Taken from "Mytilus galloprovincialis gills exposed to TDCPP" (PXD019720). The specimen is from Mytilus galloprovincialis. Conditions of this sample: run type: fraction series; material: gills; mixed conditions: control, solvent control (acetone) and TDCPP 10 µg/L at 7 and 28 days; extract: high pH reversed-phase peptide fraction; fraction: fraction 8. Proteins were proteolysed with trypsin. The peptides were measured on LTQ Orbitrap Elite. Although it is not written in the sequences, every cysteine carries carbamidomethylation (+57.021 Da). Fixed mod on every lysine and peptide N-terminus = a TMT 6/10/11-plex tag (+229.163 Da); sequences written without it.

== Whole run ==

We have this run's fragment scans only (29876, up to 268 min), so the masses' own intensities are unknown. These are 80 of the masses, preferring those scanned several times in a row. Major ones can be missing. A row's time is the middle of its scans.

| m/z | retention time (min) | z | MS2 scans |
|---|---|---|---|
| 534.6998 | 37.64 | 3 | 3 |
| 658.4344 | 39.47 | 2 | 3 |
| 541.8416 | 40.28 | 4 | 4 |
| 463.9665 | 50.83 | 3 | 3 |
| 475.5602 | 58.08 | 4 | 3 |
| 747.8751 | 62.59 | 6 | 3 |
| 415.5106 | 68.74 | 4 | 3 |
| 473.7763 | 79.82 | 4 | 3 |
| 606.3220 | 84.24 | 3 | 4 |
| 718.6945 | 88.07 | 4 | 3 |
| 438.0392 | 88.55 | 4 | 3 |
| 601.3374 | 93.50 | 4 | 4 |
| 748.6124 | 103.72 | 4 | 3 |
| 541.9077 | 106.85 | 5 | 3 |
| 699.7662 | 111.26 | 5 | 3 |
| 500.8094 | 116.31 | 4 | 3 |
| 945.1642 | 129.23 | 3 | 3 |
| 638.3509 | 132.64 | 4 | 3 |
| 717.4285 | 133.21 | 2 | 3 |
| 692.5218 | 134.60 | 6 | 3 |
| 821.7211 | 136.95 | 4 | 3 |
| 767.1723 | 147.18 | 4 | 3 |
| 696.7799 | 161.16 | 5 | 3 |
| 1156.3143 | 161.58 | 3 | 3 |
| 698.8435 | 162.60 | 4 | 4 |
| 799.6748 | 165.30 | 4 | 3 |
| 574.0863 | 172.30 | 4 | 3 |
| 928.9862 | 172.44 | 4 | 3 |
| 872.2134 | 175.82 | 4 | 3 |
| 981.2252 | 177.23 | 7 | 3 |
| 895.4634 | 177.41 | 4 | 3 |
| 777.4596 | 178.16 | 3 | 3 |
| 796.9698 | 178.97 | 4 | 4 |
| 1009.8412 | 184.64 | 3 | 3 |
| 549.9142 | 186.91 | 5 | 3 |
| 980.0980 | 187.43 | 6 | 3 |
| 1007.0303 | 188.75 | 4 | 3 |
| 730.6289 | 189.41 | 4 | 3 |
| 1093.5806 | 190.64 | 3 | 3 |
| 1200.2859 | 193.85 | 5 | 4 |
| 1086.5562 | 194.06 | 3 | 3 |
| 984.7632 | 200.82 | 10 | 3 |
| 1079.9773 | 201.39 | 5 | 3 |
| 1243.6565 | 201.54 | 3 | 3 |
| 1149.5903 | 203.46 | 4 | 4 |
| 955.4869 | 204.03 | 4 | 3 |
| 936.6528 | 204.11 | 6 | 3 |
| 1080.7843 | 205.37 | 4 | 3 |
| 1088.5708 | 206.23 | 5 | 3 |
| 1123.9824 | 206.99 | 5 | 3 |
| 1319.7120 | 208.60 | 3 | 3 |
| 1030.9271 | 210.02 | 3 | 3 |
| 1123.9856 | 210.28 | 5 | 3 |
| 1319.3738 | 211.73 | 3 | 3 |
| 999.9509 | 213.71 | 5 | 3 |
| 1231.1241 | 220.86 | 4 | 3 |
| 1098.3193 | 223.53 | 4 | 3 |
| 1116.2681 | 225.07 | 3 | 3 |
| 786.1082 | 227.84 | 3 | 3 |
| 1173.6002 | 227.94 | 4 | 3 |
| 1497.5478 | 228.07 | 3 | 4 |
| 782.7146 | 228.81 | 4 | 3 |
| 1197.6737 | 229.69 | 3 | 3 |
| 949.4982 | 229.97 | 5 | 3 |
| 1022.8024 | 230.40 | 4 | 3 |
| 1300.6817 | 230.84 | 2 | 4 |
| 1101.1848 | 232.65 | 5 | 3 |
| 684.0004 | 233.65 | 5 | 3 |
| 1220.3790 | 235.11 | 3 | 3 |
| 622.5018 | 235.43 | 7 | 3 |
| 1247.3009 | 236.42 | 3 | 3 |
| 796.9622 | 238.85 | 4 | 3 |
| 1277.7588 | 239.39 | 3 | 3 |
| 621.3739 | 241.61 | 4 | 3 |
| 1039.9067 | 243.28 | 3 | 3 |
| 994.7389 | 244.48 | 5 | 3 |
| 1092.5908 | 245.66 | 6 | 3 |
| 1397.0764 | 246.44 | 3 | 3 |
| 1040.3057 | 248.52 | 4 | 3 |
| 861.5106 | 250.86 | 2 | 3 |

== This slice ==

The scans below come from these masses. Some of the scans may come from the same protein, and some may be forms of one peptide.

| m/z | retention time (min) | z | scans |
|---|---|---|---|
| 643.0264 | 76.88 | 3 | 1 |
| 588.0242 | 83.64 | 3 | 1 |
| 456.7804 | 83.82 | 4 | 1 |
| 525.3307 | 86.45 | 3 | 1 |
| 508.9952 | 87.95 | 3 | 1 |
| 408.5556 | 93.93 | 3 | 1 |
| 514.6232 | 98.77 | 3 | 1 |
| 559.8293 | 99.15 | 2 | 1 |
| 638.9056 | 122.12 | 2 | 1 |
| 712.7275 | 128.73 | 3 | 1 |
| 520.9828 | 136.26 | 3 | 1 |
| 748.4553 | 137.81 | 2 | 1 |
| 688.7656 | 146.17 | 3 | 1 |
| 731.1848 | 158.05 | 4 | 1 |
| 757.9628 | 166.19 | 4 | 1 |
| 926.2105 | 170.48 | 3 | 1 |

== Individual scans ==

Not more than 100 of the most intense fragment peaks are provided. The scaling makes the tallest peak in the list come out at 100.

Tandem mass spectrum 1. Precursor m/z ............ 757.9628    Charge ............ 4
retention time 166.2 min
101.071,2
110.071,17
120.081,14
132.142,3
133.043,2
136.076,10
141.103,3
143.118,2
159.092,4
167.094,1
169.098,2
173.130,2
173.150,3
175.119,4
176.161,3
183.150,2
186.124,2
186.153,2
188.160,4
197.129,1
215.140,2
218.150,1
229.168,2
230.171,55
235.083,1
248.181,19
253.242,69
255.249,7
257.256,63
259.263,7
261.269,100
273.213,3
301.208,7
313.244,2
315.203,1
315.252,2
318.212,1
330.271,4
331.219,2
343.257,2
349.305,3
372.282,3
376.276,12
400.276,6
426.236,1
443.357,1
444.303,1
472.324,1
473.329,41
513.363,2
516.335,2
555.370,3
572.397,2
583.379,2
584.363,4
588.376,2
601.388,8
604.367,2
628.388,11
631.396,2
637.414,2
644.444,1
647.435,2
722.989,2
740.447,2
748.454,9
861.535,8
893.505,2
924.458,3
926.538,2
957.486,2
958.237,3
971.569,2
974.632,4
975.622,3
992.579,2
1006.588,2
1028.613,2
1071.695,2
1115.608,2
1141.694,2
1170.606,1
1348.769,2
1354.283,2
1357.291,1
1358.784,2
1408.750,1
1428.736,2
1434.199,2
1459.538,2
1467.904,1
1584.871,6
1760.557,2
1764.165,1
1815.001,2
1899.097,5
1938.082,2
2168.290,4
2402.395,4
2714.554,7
Best match: AVLDKYGYTDKIILFQPK
Match probability: 99%
Source protein: Protein disulfide-isomerase (MGAL_10B041861, A0A8B6G1S8)
Annotated peaks: 376.28 (y(1)), 473.33 (y(2)), 601.39 (y(3)), 748.45 (y(4)), 861.54 (y(5)), 974.63 (y(6)), 722.99 (y(8) 2+), 301.21 (b(1)), 400.28 (b(2)), 513.36 (b(3)), 628.39 (b(4)), 1584.87 (b(10)), 971.57 (b(11) 2+), 2168.29 (b(13)), 583.38 (y(3)-H2O), 584.36 (y(3)-NH3), 273.21 (a(1)), 372.28 (a(2)), 101.07 (immonium Q), 120.08 (immonium F), 136.08 (immonium Y), 230.17 (cleaved tag)

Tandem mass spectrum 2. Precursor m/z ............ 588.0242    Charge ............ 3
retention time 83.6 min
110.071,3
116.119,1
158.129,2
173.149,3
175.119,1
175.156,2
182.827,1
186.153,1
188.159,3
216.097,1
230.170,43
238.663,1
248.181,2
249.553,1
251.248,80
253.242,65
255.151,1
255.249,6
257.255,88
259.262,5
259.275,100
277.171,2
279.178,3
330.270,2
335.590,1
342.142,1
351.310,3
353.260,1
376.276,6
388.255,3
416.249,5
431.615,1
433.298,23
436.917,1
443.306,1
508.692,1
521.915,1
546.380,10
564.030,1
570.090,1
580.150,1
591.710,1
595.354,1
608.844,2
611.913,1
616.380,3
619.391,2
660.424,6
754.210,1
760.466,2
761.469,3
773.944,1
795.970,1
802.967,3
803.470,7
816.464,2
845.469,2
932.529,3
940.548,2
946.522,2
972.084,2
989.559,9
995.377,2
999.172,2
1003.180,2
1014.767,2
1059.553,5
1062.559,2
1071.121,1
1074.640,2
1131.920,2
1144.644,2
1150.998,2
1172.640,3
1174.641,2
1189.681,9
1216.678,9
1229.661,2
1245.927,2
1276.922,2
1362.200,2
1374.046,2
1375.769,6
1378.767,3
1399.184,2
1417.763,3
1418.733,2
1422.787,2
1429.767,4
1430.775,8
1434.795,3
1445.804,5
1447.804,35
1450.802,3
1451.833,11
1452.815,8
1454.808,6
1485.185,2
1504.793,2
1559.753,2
Best match: WKGGNTNIGK
Match probability: 90%
Source protein: Shell nacre collagen-like protein 1 (A0A0K0PUP6)
Annotated peaks: 376.28 (y(1)), 433.30 (y(2)), 546.38 (y(3)), 660.42 (y(4)), 761.47 (y(5)), 932.53 (y(7)), 989.56 (y(8)), 416.25 (b(1)), 1216.68 (b(7)), 608.84 (b(7) 2+), 388.26 (a(1)), 230.17 (cleaved tag)

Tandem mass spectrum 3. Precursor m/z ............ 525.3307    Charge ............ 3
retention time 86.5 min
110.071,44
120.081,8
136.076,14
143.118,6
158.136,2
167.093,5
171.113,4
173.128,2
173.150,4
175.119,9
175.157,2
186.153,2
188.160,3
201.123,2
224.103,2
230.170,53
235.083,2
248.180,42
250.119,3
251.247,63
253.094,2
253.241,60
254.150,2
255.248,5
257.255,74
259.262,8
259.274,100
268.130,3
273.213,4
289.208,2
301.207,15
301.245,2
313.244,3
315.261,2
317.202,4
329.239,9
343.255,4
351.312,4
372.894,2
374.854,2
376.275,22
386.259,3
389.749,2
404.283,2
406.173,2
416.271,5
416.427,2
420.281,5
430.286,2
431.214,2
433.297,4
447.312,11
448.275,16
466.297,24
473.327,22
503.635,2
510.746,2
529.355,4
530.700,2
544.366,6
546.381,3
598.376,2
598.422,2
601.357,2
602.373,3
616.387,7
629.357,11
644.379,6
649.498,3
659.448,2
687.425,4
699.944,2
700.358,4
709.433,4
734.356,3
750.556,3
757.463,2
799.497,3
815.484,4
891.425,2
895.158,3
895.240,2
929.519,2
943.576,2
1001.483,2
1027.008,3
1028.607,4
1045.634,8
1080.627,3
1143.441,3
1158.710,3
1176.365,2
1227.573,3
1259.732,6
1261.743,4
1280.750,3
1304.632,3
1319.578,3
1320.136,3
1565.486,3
Best match: SVISAAGNLKR
Match probability: 90%
Source protein: Dynein heavy chain, axonemal (MGAL_10B021049, A0A8B6GFB5)
Annotated peaks: 175.12 (y(1)), 1045.63 (y(8)), 1158.71 (y(9)), 317.20 (b(1)), 416.27 (b(2)), 529.36 (b(3)), 616.39 (b(4)), 687.43 (b(5)), 815.48 (b(7)), 929.52 (b(8)), 799.50 (y(5)-NH3), 1028.61 (y(8)-NH3), 598.38 (b(4)-H2O), 289.21 (a(1)), 230.17 (cleaved tag)

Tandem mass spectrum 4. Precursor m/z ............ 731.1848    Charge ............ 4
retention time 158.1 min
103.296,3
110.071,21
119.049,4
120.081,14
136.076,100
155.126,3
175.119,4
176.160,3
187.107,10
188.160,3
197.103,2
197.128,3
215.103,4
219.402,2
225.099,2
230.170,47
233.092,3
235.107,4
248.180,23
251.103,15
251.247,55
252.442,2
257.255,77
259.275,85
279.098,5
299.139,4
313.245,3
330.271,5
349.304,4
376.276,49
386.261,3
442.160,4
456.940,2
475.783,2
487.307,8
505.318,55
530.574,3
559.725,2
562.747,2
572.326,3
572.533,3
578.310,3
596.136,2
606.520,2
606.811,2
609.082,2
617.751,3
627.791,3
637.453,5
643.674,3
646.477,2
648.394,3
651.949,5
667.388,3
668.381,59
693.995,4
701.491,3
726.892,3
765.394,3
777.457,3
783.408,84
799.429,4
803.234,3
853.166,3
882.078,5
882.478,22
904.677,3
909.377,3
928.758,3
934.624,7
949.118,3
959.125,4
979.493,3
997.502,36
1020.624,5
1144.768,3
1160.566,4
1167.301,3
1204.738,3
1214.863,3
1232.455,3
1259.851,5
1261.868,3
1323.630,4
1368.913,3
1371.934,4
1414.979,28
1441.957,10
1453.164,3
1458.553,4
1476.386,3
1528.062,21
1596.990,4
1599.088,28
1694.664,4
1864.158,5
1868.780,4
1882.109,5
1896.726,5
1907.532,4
Best match: FKKPLIIAYYDVDYEK
Match probability: 99%
Source protein: Protein disulfide-isomerase (MGAL_10B041861, A0A8B6G1S8)
Annotated peaks: 376.28 (y(1)), 505.32 (y(2)), 668.38 (y(3)), 783.41 (y(4)), 882.48 (y(5)), 997.50 (y(6)), 1160.57 (y(7)), 1323.63 (y(8)), 1414.98 (b(6)), 1528.06 (b(7)), 1599.09 (b(8)), 1020.62 (b(11) 2+), 487.31 (y(2)-H2O), 765.39 (y(4)-H2O), 979.49 (y(6)-H2O), 187.11 (int(DV-CO)), 215.10 (int(DV)), 235.11 (int(AY)), 251.10 (int(YD-CO)), 279.10 (int(YD)), 442.16 (int(YYD)), 120.08 (immonium F), 136.08 (immonium Y), 230.17 (cleaved tag)

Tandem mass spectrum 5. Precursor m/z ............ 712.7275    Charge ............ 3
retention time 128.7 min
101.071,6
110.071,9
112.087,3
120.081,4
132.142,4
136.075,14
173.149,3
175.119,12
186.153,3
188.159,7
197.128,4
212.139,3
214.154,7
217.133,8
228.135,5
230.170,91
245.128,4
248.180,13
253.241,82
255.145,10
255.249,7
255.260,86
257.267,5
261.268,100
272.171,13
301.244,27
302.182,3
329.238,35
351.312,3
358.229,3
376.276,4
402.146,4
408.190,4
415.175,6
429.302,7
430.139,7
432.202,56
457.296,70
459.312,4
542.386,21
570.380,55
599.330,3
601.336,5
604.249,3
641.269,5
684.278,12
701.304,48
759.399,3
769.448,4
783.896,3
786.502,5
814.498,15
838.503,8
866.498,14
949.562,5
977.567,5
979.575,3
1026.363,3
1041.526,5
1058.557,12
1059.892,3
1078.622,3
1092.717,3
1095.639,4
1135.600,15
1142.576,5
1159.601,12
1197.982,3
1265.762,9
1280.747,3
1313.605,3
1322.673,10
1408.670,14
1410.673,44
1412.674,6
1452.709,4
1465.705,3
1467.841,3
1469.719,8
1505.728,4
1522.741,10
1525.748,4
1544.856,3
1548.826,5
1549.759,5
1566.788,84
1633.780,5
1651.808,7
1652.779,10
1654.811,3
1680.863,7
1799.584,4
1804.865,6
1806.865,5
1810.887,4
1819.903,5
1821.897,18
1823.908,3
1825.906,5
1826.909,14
Best match: VQLPFYTKPGDCPR
Match probability: 99%
Source protein: Dynein heavy chain, axonemal (MGAL_10B021049, A0A8B6GFB5)
Annotated peaks: 175.12 (y(1)), 272.17 (y(2)), 432.20 (y(3)), 604.25 (y(5)), 701.30 (y(6)), 1058.56 (y(7)), 1159.60 (y(8)), 1322.67 (y(9)), 1469.72 (y(10)), 1566.79 (y(11)), 783.90 (y(11) 2+), 329.24 (b(1)), 457.30 (b(2)), 570.38 (b(3)), 814.50 (b(5)), 977.57 (b(6)), 1078.62 (b(7)), 255.15 (y(2)-NH3), 415.18 (y(3)-NH3), 684.28 (y(6)-NH3), 1041.53 (y(7)-NH3), 1142.58 (y(8)-NH3), 1452.71 (y(10)-NH3), 1549.76 (y(11)-NH3), 301.24 (a(1)), 429.30 (a(2)), 542.39 (a(3)), 786.50 (a(5)), 217.13 (int(PF-CO)), 245.13 (int(PF)), 408.19 (int(PFY)), 430.14 (int(PGDC)), 459.31 (int(TK)), 769.45 (int(FYTK)), 866.50 (int(PFYTK)), 101.07 (immonium Q), 112.09 (immonium R-NH3), 120.08 (immonium F), 136.08 (immonium Y), 230.17 (cleaved tag)

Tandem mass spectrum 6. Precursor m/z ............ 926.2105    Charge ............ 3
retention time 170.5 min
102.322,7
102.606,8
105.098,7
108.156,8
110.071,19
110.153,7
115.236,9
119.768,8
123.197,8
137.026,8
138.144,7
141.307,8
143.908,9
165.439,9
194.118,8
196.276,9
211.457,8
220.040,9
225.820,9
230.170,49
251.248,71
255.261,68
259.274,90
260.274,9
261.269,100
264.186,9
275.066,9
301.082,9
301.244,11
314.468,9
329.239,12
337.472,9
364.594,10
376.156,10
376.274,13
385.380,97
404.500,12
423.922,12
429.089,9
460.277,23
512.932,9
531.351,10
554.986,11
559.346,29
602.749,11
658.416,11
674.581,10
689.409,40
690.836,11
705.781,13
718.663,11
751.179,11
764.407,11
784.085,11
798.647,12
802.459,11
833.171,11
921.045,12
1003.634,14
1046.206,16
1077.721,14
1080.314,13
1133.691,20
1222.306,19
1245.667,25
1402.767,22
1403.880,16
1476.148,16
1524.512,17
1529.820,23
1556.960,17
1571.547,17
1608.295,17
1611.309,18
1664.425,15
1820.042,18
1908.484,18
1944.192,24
Best match: VMVVGSTLNDVLSVSKPSEK
Match probability: 90%
Source protein: Ubiquitin-like domain-containing protein (MGAL_10B082077, A0A8B6D7V7)
Annotated peaks: 376.27 (y(1)), 1133.69 (y(6)), 329.24 (b(1)), 460.28 (b(2)), 559.35 (b(3)), 658.42 (b(4)), 1245.67 (b(10)), 301.24 (a(1)), 531.35 (a(3)), 230.17 (cleaved tag)

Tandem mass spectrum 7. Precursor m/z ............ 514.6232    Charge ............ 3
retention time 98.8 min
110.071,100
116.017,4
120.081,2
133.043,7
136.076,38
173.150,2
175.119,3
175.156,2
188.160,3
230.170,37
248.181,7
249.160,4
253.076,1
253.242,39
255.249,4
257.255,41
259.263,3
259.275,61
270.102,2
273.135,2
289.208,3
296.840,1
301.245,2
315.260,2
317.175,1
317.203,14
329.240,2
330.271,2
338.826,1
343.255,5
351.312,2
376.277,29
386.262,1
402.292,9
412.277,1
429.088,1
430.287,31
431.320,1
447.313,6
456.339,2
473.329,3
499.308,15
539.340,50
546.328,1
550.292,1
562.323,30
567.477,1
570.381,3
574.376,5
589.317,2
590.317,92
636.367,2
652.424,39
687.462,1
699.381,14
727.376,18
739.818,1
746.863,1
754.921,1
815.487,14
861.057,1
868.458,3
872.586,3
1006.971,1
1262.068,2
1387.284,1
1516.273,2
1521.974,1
Best match: SLCHYLYK
Match probability: 99%
Source protein: Tumor necrosis factor ligand superfamily member 10 (MGAL_10B073140, A0A8B6DWZ2)
Annotated peaks: 376.28 (y(1)), 539.34 (y(2)), 652.42 (y(3)), 815.49 (y(4)), 317.20 (b(1)), 430.29 (b(2)), 590.32 (b(3)), 727.38 (b(4)), 412.28 (b(2)-H2O), 289.21 (a(1)), 402.29 (a(2)), 562.32 (a(3)), 699.38 (a(4)), 110.07 (immonium H), 133.04 (immonium C(cam)), 136.08 (immonium Y), 230.17 (cleaved tag)

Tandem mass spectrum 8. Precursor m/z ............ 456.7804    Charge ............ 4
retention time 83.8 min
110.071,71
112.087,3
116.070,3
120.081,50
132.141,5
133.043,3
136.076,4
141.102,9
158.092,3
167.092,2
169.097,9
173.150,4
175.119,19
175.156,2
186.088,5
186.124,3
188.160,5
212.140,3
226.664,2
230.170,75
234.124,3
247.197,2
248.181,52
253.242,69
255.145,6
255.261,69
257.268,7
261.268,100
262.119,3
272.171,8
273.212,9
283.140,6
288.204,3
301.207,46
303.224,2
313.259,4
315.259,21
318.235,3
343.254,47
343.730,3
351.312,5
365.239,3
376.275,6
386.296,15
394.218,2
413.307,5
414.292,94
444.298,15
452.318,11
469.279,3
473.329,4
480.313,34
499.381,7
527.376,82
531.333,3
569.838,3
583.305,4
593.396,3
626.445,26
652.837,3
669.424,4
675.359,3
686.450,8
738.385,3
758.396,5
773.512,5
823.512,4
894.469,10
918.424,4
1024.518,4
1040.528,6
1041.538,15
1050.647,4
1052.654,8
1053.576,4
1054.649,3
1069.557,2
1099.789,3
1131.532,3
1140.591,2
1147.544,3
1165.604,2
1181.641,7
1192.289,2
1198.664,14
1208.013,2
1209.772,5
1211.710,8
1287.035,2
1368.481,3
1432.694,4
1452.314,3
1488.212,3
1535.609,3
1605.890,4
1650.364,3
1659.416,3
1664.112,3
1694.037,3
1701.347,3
Best match: AILVFNNHGKPR
Match probability: 99%
Source protein: AP-3 complex subunit sigma (MGAL_10B022932, A0A8B6DZQ6)
Annotated peaks: 175.12 (y(1)), 272.17 (y(2)), 686.45 (y(4)), 343.73 (y(4) 2+), 823.51 (y(5)), 469.28 (y(6) 2+), 1198.66 (y(8)), 301.21 (b(1)), 414.29 (b(2)), 527.38 (b(3)), 626.45 (b(4)), 773.51 (b(5)), 569.84 (b(8) 2+), 158.09 (y(1)-NH3), 255.15 (y(2)-NH3), 669.42 (y(4)-NH3), 1181.64 (y(8)-NH3), 273.21 (a(1)), 386.30 (a(2)), 499.38 (a(3)), 110.07 (immonium H), 112.09 (immonium R-NH3), 120.08 (immonium F), 230.17 (cleaved tag)

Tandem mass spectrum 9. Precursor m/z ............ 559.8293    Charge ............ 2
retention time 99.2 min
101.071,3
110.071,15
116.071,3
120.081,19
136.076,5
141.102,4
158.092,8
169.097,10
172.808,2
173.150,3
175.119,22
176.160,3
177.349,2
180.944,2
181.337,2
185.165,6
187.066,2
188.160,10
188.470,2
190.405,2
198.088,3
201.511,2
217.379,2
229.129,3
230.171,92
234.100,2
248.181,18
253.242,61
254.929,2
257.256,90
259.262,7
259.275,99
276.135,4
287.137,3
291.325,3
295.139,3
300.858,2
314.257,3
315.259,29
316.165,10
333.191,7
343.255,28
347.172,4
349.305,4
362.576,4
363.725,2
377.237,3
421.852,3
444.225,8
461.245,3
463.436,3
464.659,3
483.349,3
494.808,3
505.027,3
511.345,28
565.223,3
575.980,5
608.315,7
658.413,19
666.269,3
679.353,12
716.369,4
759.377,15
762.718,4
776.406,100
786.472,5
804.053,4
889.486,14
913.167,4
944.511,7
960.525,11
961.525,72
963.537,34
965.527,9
Best match: LPAFQSAR
Match probability: 99%
Source protein: Transgelin (MGAL_10B079696, A0A8B6CXP9)
Annotated peaks: 175.12 (y(1)), 333.19 (y(3)), 461.25 (y(4)), 608.32 (y(5)), 679.35 (y(6)), 776.41 (y(7)), 343.26 (b(1)), 511.35 (b(3)), 658.41 (b(4)), 786.47 (b(5)), 158.09 (y(1)-NH3), 229.13 (y(2)-NH3), 316.17 (y(3)-NH3), 444.23 (y(4)-NH3), 759.38 (y(7)-NH3), 315.26 (a(1)), 483.35 (a(3)), 287.14 (int(QSA)), 347.17 (int(AFQ)), 101.07 (immonium Q), 120.08 (immonium F), 230.17 (cleaved tag)

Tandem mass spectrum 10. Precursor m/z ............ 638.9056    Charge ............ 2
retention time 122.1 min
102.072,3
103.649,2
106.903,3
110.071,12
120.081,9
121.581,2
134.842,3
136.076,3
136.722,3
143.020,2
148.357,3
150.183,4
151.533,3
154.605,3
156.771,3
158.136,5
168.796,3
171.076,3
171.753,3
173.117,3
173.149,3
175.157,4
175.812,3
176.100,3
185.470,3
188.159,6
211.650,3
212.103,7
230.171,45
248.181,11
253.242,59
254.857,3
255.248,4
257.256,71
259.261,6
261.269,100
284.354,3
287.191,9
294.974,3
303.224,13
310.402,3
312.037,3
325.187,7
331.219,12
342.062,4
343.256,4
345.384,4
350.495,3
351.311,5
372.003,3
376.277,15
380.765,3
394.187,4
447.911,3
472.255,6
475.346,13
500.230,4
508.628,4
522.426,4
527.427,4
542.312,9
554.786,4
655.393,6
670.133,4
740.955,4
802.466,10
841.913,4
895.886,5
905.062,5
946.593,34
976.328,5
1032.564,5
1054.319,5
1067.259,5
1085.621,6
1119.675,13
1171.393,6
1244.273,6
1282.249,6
Best match: TPNLFVK
Match probability: 90%
Source protein: Serpin B (MGAL_10B015069, A0A8B6DVC3)
Annotated peaks: 376.28 (y(1)), 475.35 (y(2)), 946.59 (y(6)), 331.22 (b(1)), 542.31 (b(3)), 655.39 (b(4)), 802.47 (b(5)), 303.22 (a(1)), 120.08 (immonium F), 230.17 (cleaved tag)

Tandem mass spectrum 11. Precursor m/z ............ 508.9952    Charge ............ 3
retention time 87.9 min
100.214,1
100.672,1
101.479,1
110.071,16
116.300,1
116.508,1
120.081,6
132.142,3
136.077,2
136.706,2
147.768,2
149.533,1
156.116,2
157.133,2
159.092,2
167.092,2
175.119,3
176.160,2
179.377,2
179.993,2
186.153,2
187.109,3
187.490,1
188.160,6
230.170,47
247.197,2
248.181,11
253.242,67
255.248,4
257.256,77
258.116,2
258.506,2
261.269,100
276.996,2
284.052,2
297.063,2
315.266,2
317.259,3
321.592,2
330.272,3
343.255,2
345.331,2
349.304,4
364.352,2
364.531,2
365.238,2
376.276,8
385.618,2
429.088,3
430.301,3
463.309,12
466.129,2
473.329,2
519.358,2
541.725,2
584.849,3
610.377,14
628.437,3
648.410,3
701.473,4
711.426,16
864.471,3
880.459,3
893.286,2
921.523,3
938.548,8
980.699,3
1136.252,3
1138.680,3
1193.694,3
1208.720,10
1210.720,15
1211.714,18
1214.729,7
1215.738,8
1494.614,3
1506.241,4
Best match: KNLTFSK
Match probability: 90%
Source protein: Dynein heavy chain, axonemal (MGAL_10B021049, A0A8B6GFB5)
Annotated peaks: 376.28 (y(1)), 463.31 (y(2)), 610.38 (y(3)), 711.43 (y(4)), 938.55 (y(6)), 701.47 (b(2)), 921.52 (y(6)-NH3), 120.08 (immonium F), 230.17 (cleaved tag)

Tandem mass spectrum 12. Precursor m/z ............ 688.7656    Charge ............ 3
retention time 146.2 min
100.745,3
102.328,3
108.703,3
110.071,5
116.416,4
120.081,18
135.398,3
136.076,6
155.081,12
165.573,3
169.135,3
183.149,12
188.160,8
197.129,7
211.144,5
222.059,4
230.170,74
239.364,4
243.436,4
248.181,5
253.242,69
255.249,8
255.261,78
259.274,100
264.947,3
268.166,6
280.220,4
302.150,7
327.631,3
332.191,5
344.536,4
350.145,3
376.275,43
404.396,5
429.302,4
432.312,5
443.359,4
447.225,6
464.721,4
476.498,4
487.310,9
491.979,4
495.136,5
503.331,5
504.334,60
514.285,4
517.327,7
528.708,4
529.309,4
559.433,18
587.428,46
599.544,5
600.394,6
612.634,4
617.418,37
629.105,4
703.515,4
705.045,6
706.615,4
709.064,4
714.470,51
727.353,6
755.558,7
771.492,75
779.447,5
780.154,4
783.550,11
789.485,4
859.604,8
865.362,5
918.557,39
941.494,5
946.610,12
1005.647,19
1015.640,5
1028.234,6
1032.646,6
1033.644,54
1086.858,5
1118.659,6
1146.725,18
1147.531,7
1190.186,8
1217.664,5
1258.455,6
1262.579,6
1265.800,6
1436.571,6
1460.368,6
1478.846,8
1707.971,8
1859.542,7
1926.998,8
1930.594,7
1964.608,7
Best match: KPVYSIFGPLQK
Match probability: 99%
Source protein: Uncharacterized protein (MGAL_10B089235, A0A8B6E081)
Annotated peaks: 376.28 (y(1)), 504.33 (y(2)), 617.42 (y(3)), 714.47 (y(4)), 771.49 (y(5)), 918.56 (y(6)), 587.43 (b(1)), 783.55 (b(3)), 946.61 (b(4)), 1033.64 (b(5)), 517.33 (b(5) 2+), 1146.73 (b(6)), 487.31 (y(2)-NH3), 600.39 (y(3)-NH3), 1015.64 (b(5)-H2O), 559.43 (a(1)), 755.56 (a(3)), 1005.65 (a(5)), 1032.65 (prec 2+), 155.08 (int(GP)), 169.14 (int(PV-CO)), 183.15 (int(PL-CO)), 197.13 (int(PV)), 211.14 (int(PL)), 268.17 (int(GPL)), 302.15 (int(FGP)), 447.23 (int(PVYS)), 120.08 (immonium F), 136.08 (immonium Y), 230.17 (cleaved tag)

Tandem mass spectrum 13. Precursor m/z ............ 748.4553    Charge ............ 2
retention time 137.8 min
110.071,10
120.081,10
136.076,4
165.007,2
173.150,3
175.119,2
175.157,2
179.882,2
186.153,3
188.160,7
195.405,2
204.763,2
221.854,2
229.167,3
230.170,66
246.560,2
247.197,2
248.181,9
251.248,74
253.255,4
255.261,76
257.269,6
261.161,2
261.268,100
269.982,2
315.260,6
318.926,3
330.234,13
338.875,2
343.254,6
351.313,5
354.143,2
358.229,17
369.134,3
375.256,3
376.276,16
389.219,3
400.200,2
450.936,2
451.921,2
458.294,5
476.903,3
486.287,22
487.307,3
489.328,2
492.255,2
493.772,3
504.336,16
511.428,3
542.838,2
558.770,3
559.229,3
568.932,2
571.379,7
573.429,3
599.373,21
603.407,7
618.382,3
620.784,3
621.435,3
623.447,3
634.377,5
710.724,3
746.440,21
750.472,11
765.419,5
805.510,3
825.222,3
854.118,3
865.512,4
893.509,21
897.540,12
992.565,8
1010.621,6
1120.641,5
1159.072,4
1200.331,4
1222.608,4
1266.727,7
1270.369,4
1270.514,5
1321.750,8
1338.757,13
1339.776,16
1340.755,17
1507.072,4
Best match: QQLFFVQK
Match probability: 99%
Source protein: Dynein heavy chain, axonemal (MGAL_10B021049, A0A8B6GFB5)
Annotated peaks: 376.28 (y(1)), 504.34 (y(2)), 603.41 (y(3)), 750.47 (y(4)), 897.54 (y(5)), 1010.62 (y(6)), 358.23 (b(1)), 486.29 (b(2)), 599.37 (b(3)), 746.44 (b(4)), 893.51 (b(5)), 1120.64 (b(7)), 487.31 (y(2)-NH3), 330.23 (a(1)), 458.29 (a(2)), 571.38 (a(3)), 865.51 (a(5)), 389.22 (int(QLF)), 120.08 (immonium F), 230.17 (cleaved tag)

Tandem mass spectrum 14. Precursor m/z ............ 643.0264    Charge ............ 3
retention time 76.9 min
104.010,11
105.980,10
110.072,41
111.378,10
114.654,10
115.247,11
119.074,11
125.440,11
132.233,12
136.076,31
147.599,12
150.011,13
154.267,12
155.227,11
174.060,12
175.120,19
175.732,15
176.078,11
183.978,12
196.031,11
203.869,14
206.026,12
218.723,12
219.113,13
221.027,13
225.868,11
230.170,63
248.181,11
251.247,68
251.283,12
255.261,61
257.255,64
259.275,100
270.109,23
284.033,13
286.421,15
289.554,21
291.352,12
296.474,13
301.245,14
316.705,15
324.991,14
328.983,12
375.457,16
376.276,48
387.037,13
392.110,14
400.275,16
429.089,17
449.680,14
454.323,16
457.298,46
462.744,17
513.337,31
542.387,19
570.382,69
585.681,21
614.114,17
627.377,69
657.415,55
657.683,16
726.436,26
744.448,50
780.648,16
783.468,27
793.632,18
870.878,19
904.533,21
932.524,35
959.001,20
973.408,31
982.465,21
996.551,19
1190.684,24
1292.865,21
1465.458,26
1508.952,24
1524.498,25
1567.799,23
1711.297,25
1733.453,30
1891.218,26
Best match: VAGISSTSPDGVNHK
Match probability: 99%
Source protein: a variant or close relative of Tumor necrosis factor ligand superfamily member 10 (MGAL_10B073140, A0A8B6DWZ2)
Annotated peaks: 376.28 (y(1)), 513.34 (y(2)), 627.38 (y(3)), 783.47 (y(5)), 400.28 (b(2)), 457.30 (b(3)), 570.38 (b(4)), 657.42 (b(5)), 744.45 (b(6)), 932.52 (b(8)), 301.25 (a(1)), 542.39 (a(4)), 904.53 (a(8)), 270.11 (int(PDG)), 110.07 (immonium H), 230.17 (cleaved tag)

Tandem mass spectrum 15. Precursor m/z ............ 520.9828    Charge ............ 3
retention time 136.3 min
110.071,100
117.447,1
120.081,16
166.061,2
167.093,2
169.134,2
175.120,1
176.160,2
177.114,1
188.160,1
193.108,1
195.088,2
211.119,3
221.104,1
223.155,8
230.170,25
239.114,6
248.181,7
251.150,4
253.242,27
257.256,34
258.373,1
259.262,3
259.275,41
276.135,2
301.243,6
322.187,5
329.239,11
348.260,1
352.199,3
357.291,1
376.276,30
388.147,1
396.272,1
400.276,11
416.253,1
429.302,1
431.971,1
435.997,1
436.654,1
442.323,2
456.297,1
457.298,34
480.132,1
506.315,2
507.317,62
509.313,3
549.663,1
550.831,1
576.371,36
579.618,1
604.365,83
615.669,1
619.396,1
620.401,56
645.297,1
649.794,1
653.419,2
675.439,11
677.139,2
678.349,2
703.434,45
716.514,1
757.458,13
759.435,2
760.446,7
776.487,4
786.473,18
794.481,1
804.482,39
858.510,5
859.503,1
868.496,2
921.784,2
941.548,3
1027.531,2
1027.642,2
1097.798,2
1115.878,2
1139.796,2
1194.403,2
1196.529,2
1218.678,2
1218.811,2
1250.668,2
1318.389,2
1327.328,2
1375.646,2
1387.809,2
Best match: VAGFVTHLMK
Match probability: 99%
Source protein: Small ribosomal subunit protein eS17 (MGAL_10B054150, A0A8B6CSI5)
Annotated peaks: 376.28 (y(1)), 507.32 (y(2)), 620.40 (y(3)), 757.46 (y(4)), 858.51 (y(5)), 329.24 (b(1)), 400.28 (b(2)), 457.30 (b(3)), 604.37 (b(4)), 703.43 (b(5)), 804.48 (b(6)), 941.55 (b(7)), 786.47 (b(6)-H2O), 301.24 (a(1)), 429.30 (a(3)), 576.37 (a(4)), 675.44 (a(5)), 776.49 (a(6)), 211.12 (int(TH-CO)), 221.10 (int(TH-H2O)), 223.16 (int(HL-CO)), 239.11 (int(TH)), 251.15 (int(HL)), 276.14 (int(AGF)), 352.20 (int(THL)), 110.07 (immonium H), 120.08 (immonium F), 230.17 (cleaved tag)

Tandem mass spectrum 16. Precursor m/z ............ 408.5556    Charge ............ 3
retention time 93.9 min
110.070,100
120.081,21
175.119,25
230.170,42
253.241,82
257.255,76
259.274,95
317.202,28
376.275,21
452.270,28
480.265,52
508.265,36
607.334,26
Best match: SYHVWFR
Match probability: 99%
Source protein: Poly [ADP-ribose] polymerase (MGAL_10B064142, A0A8B6HEG2)
Annotated peaks: 175.12 (y(1)), 508.27 (y(3)), 607.33 (y(4)), 317.20 (b(1)), 480.27 (b(2)), 452.27 (a(2)), 110.07 (immonium H), 120.08 (immonium F), 230.17 (cleaved tag)

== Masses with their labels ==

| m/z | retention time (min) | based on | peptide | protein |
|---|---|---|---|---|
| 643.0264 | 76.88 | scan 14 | VAGISSTSPDGVNHK | a variant or close relative of Tumor necrosis factor ligand superfamily member 10 (A0A8B6DWZ2) |
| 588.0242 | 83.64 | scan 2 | WKGGNTNIGK | Shell nacre collagen-like protein 1 (A0A0K0PUP6) |
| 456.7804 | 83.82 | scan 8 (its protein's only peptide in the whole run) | AILVFNNHGKPR | AP-3 complex subunit sigma (A0A8B6DZQ6) (rests on one peptide) |
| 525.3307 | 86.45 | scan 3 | SVISAAGNLKR | Dynein heavy chain, axonemal (A0A8B6GFB5) |
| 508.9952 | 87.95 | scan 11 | KNLTFSK | Dynein heavy chain, axonemal (A0A8B6GFB5) |
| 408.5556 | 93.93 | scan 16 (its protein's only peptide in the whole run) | SYHVWFR | Poly [ADP-ribose] polymerase (A0A8B6HEG2) (rests on one peptide) |
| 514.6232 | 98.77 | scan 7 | SLCHYLYK | Tumor necrosis factor ligand superfamily member 10 (A0A8B6DWZ2) |
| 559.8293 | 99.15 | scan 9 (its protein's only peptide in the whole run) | LPAFQSAR | Transgelin (A0A8B6CXP9) (rests on one peptide) |
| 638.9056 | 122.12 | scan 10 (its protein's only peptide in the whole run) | TPNLFVK | Serpin B (A0A8B6DVC3) (rests on one peptide) |
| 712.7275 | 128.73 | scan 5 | VQLPFYTKPGDCPR | Dynein heavy chain, axonemal (A0A8B6GFB5) |
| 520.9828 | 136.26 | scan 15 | VAGFVTHLMK | Small ribosomal subunit protein eS17 (A0A8B6CSI5) |
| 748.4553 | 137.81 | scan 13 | QQLFFVQK | Dynein heavy chain, axonemal (A0A8B6GFB5) |
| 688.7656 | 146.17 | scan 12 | KPVYSIFGPLQK | Uncharacterized protein (A0A8B6E081) |
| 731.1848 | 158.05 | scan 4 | FKKPLIIAYYDVDYEK | Protein disulfide-isomerase (A0A8B6G1S8) |
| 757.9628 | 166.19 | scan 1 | AVLDKYGYTDKIILFQPK | Protein disulfide-isomerase (A0A8B6G1S8) |
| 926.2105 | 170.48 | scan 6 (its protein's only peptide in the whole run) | VMVVGSTLNDVLSVSKPSEK | Ubiquitin-like domain-containing protein (A0A8B6D7V7) (rests on one peptide) |

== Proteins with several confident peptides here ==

- Scans 1 and 4: 2 peptides of Protein disulfide-isomerase (MGAL_10B041861, A0A8B6G1S8). These scans cover residues 183-200 and 245-260 of its 492 residues.
- Scans 3, 5, 11 and 13: 4 peptides of Dynein heavy chain, axonemal (MGAL_10B021049, A0A8B6GFB5). These scans cover residues 121-134, 258-265, 1071-1077 and 1704-1714 of its 3088 residues.
- Scans 7 and 14: 2 peptides of Tumor necrosis factor ligand superfamily member 10 (MGAL_10B073140, A0A8B6DWZ2) or of its close relatives.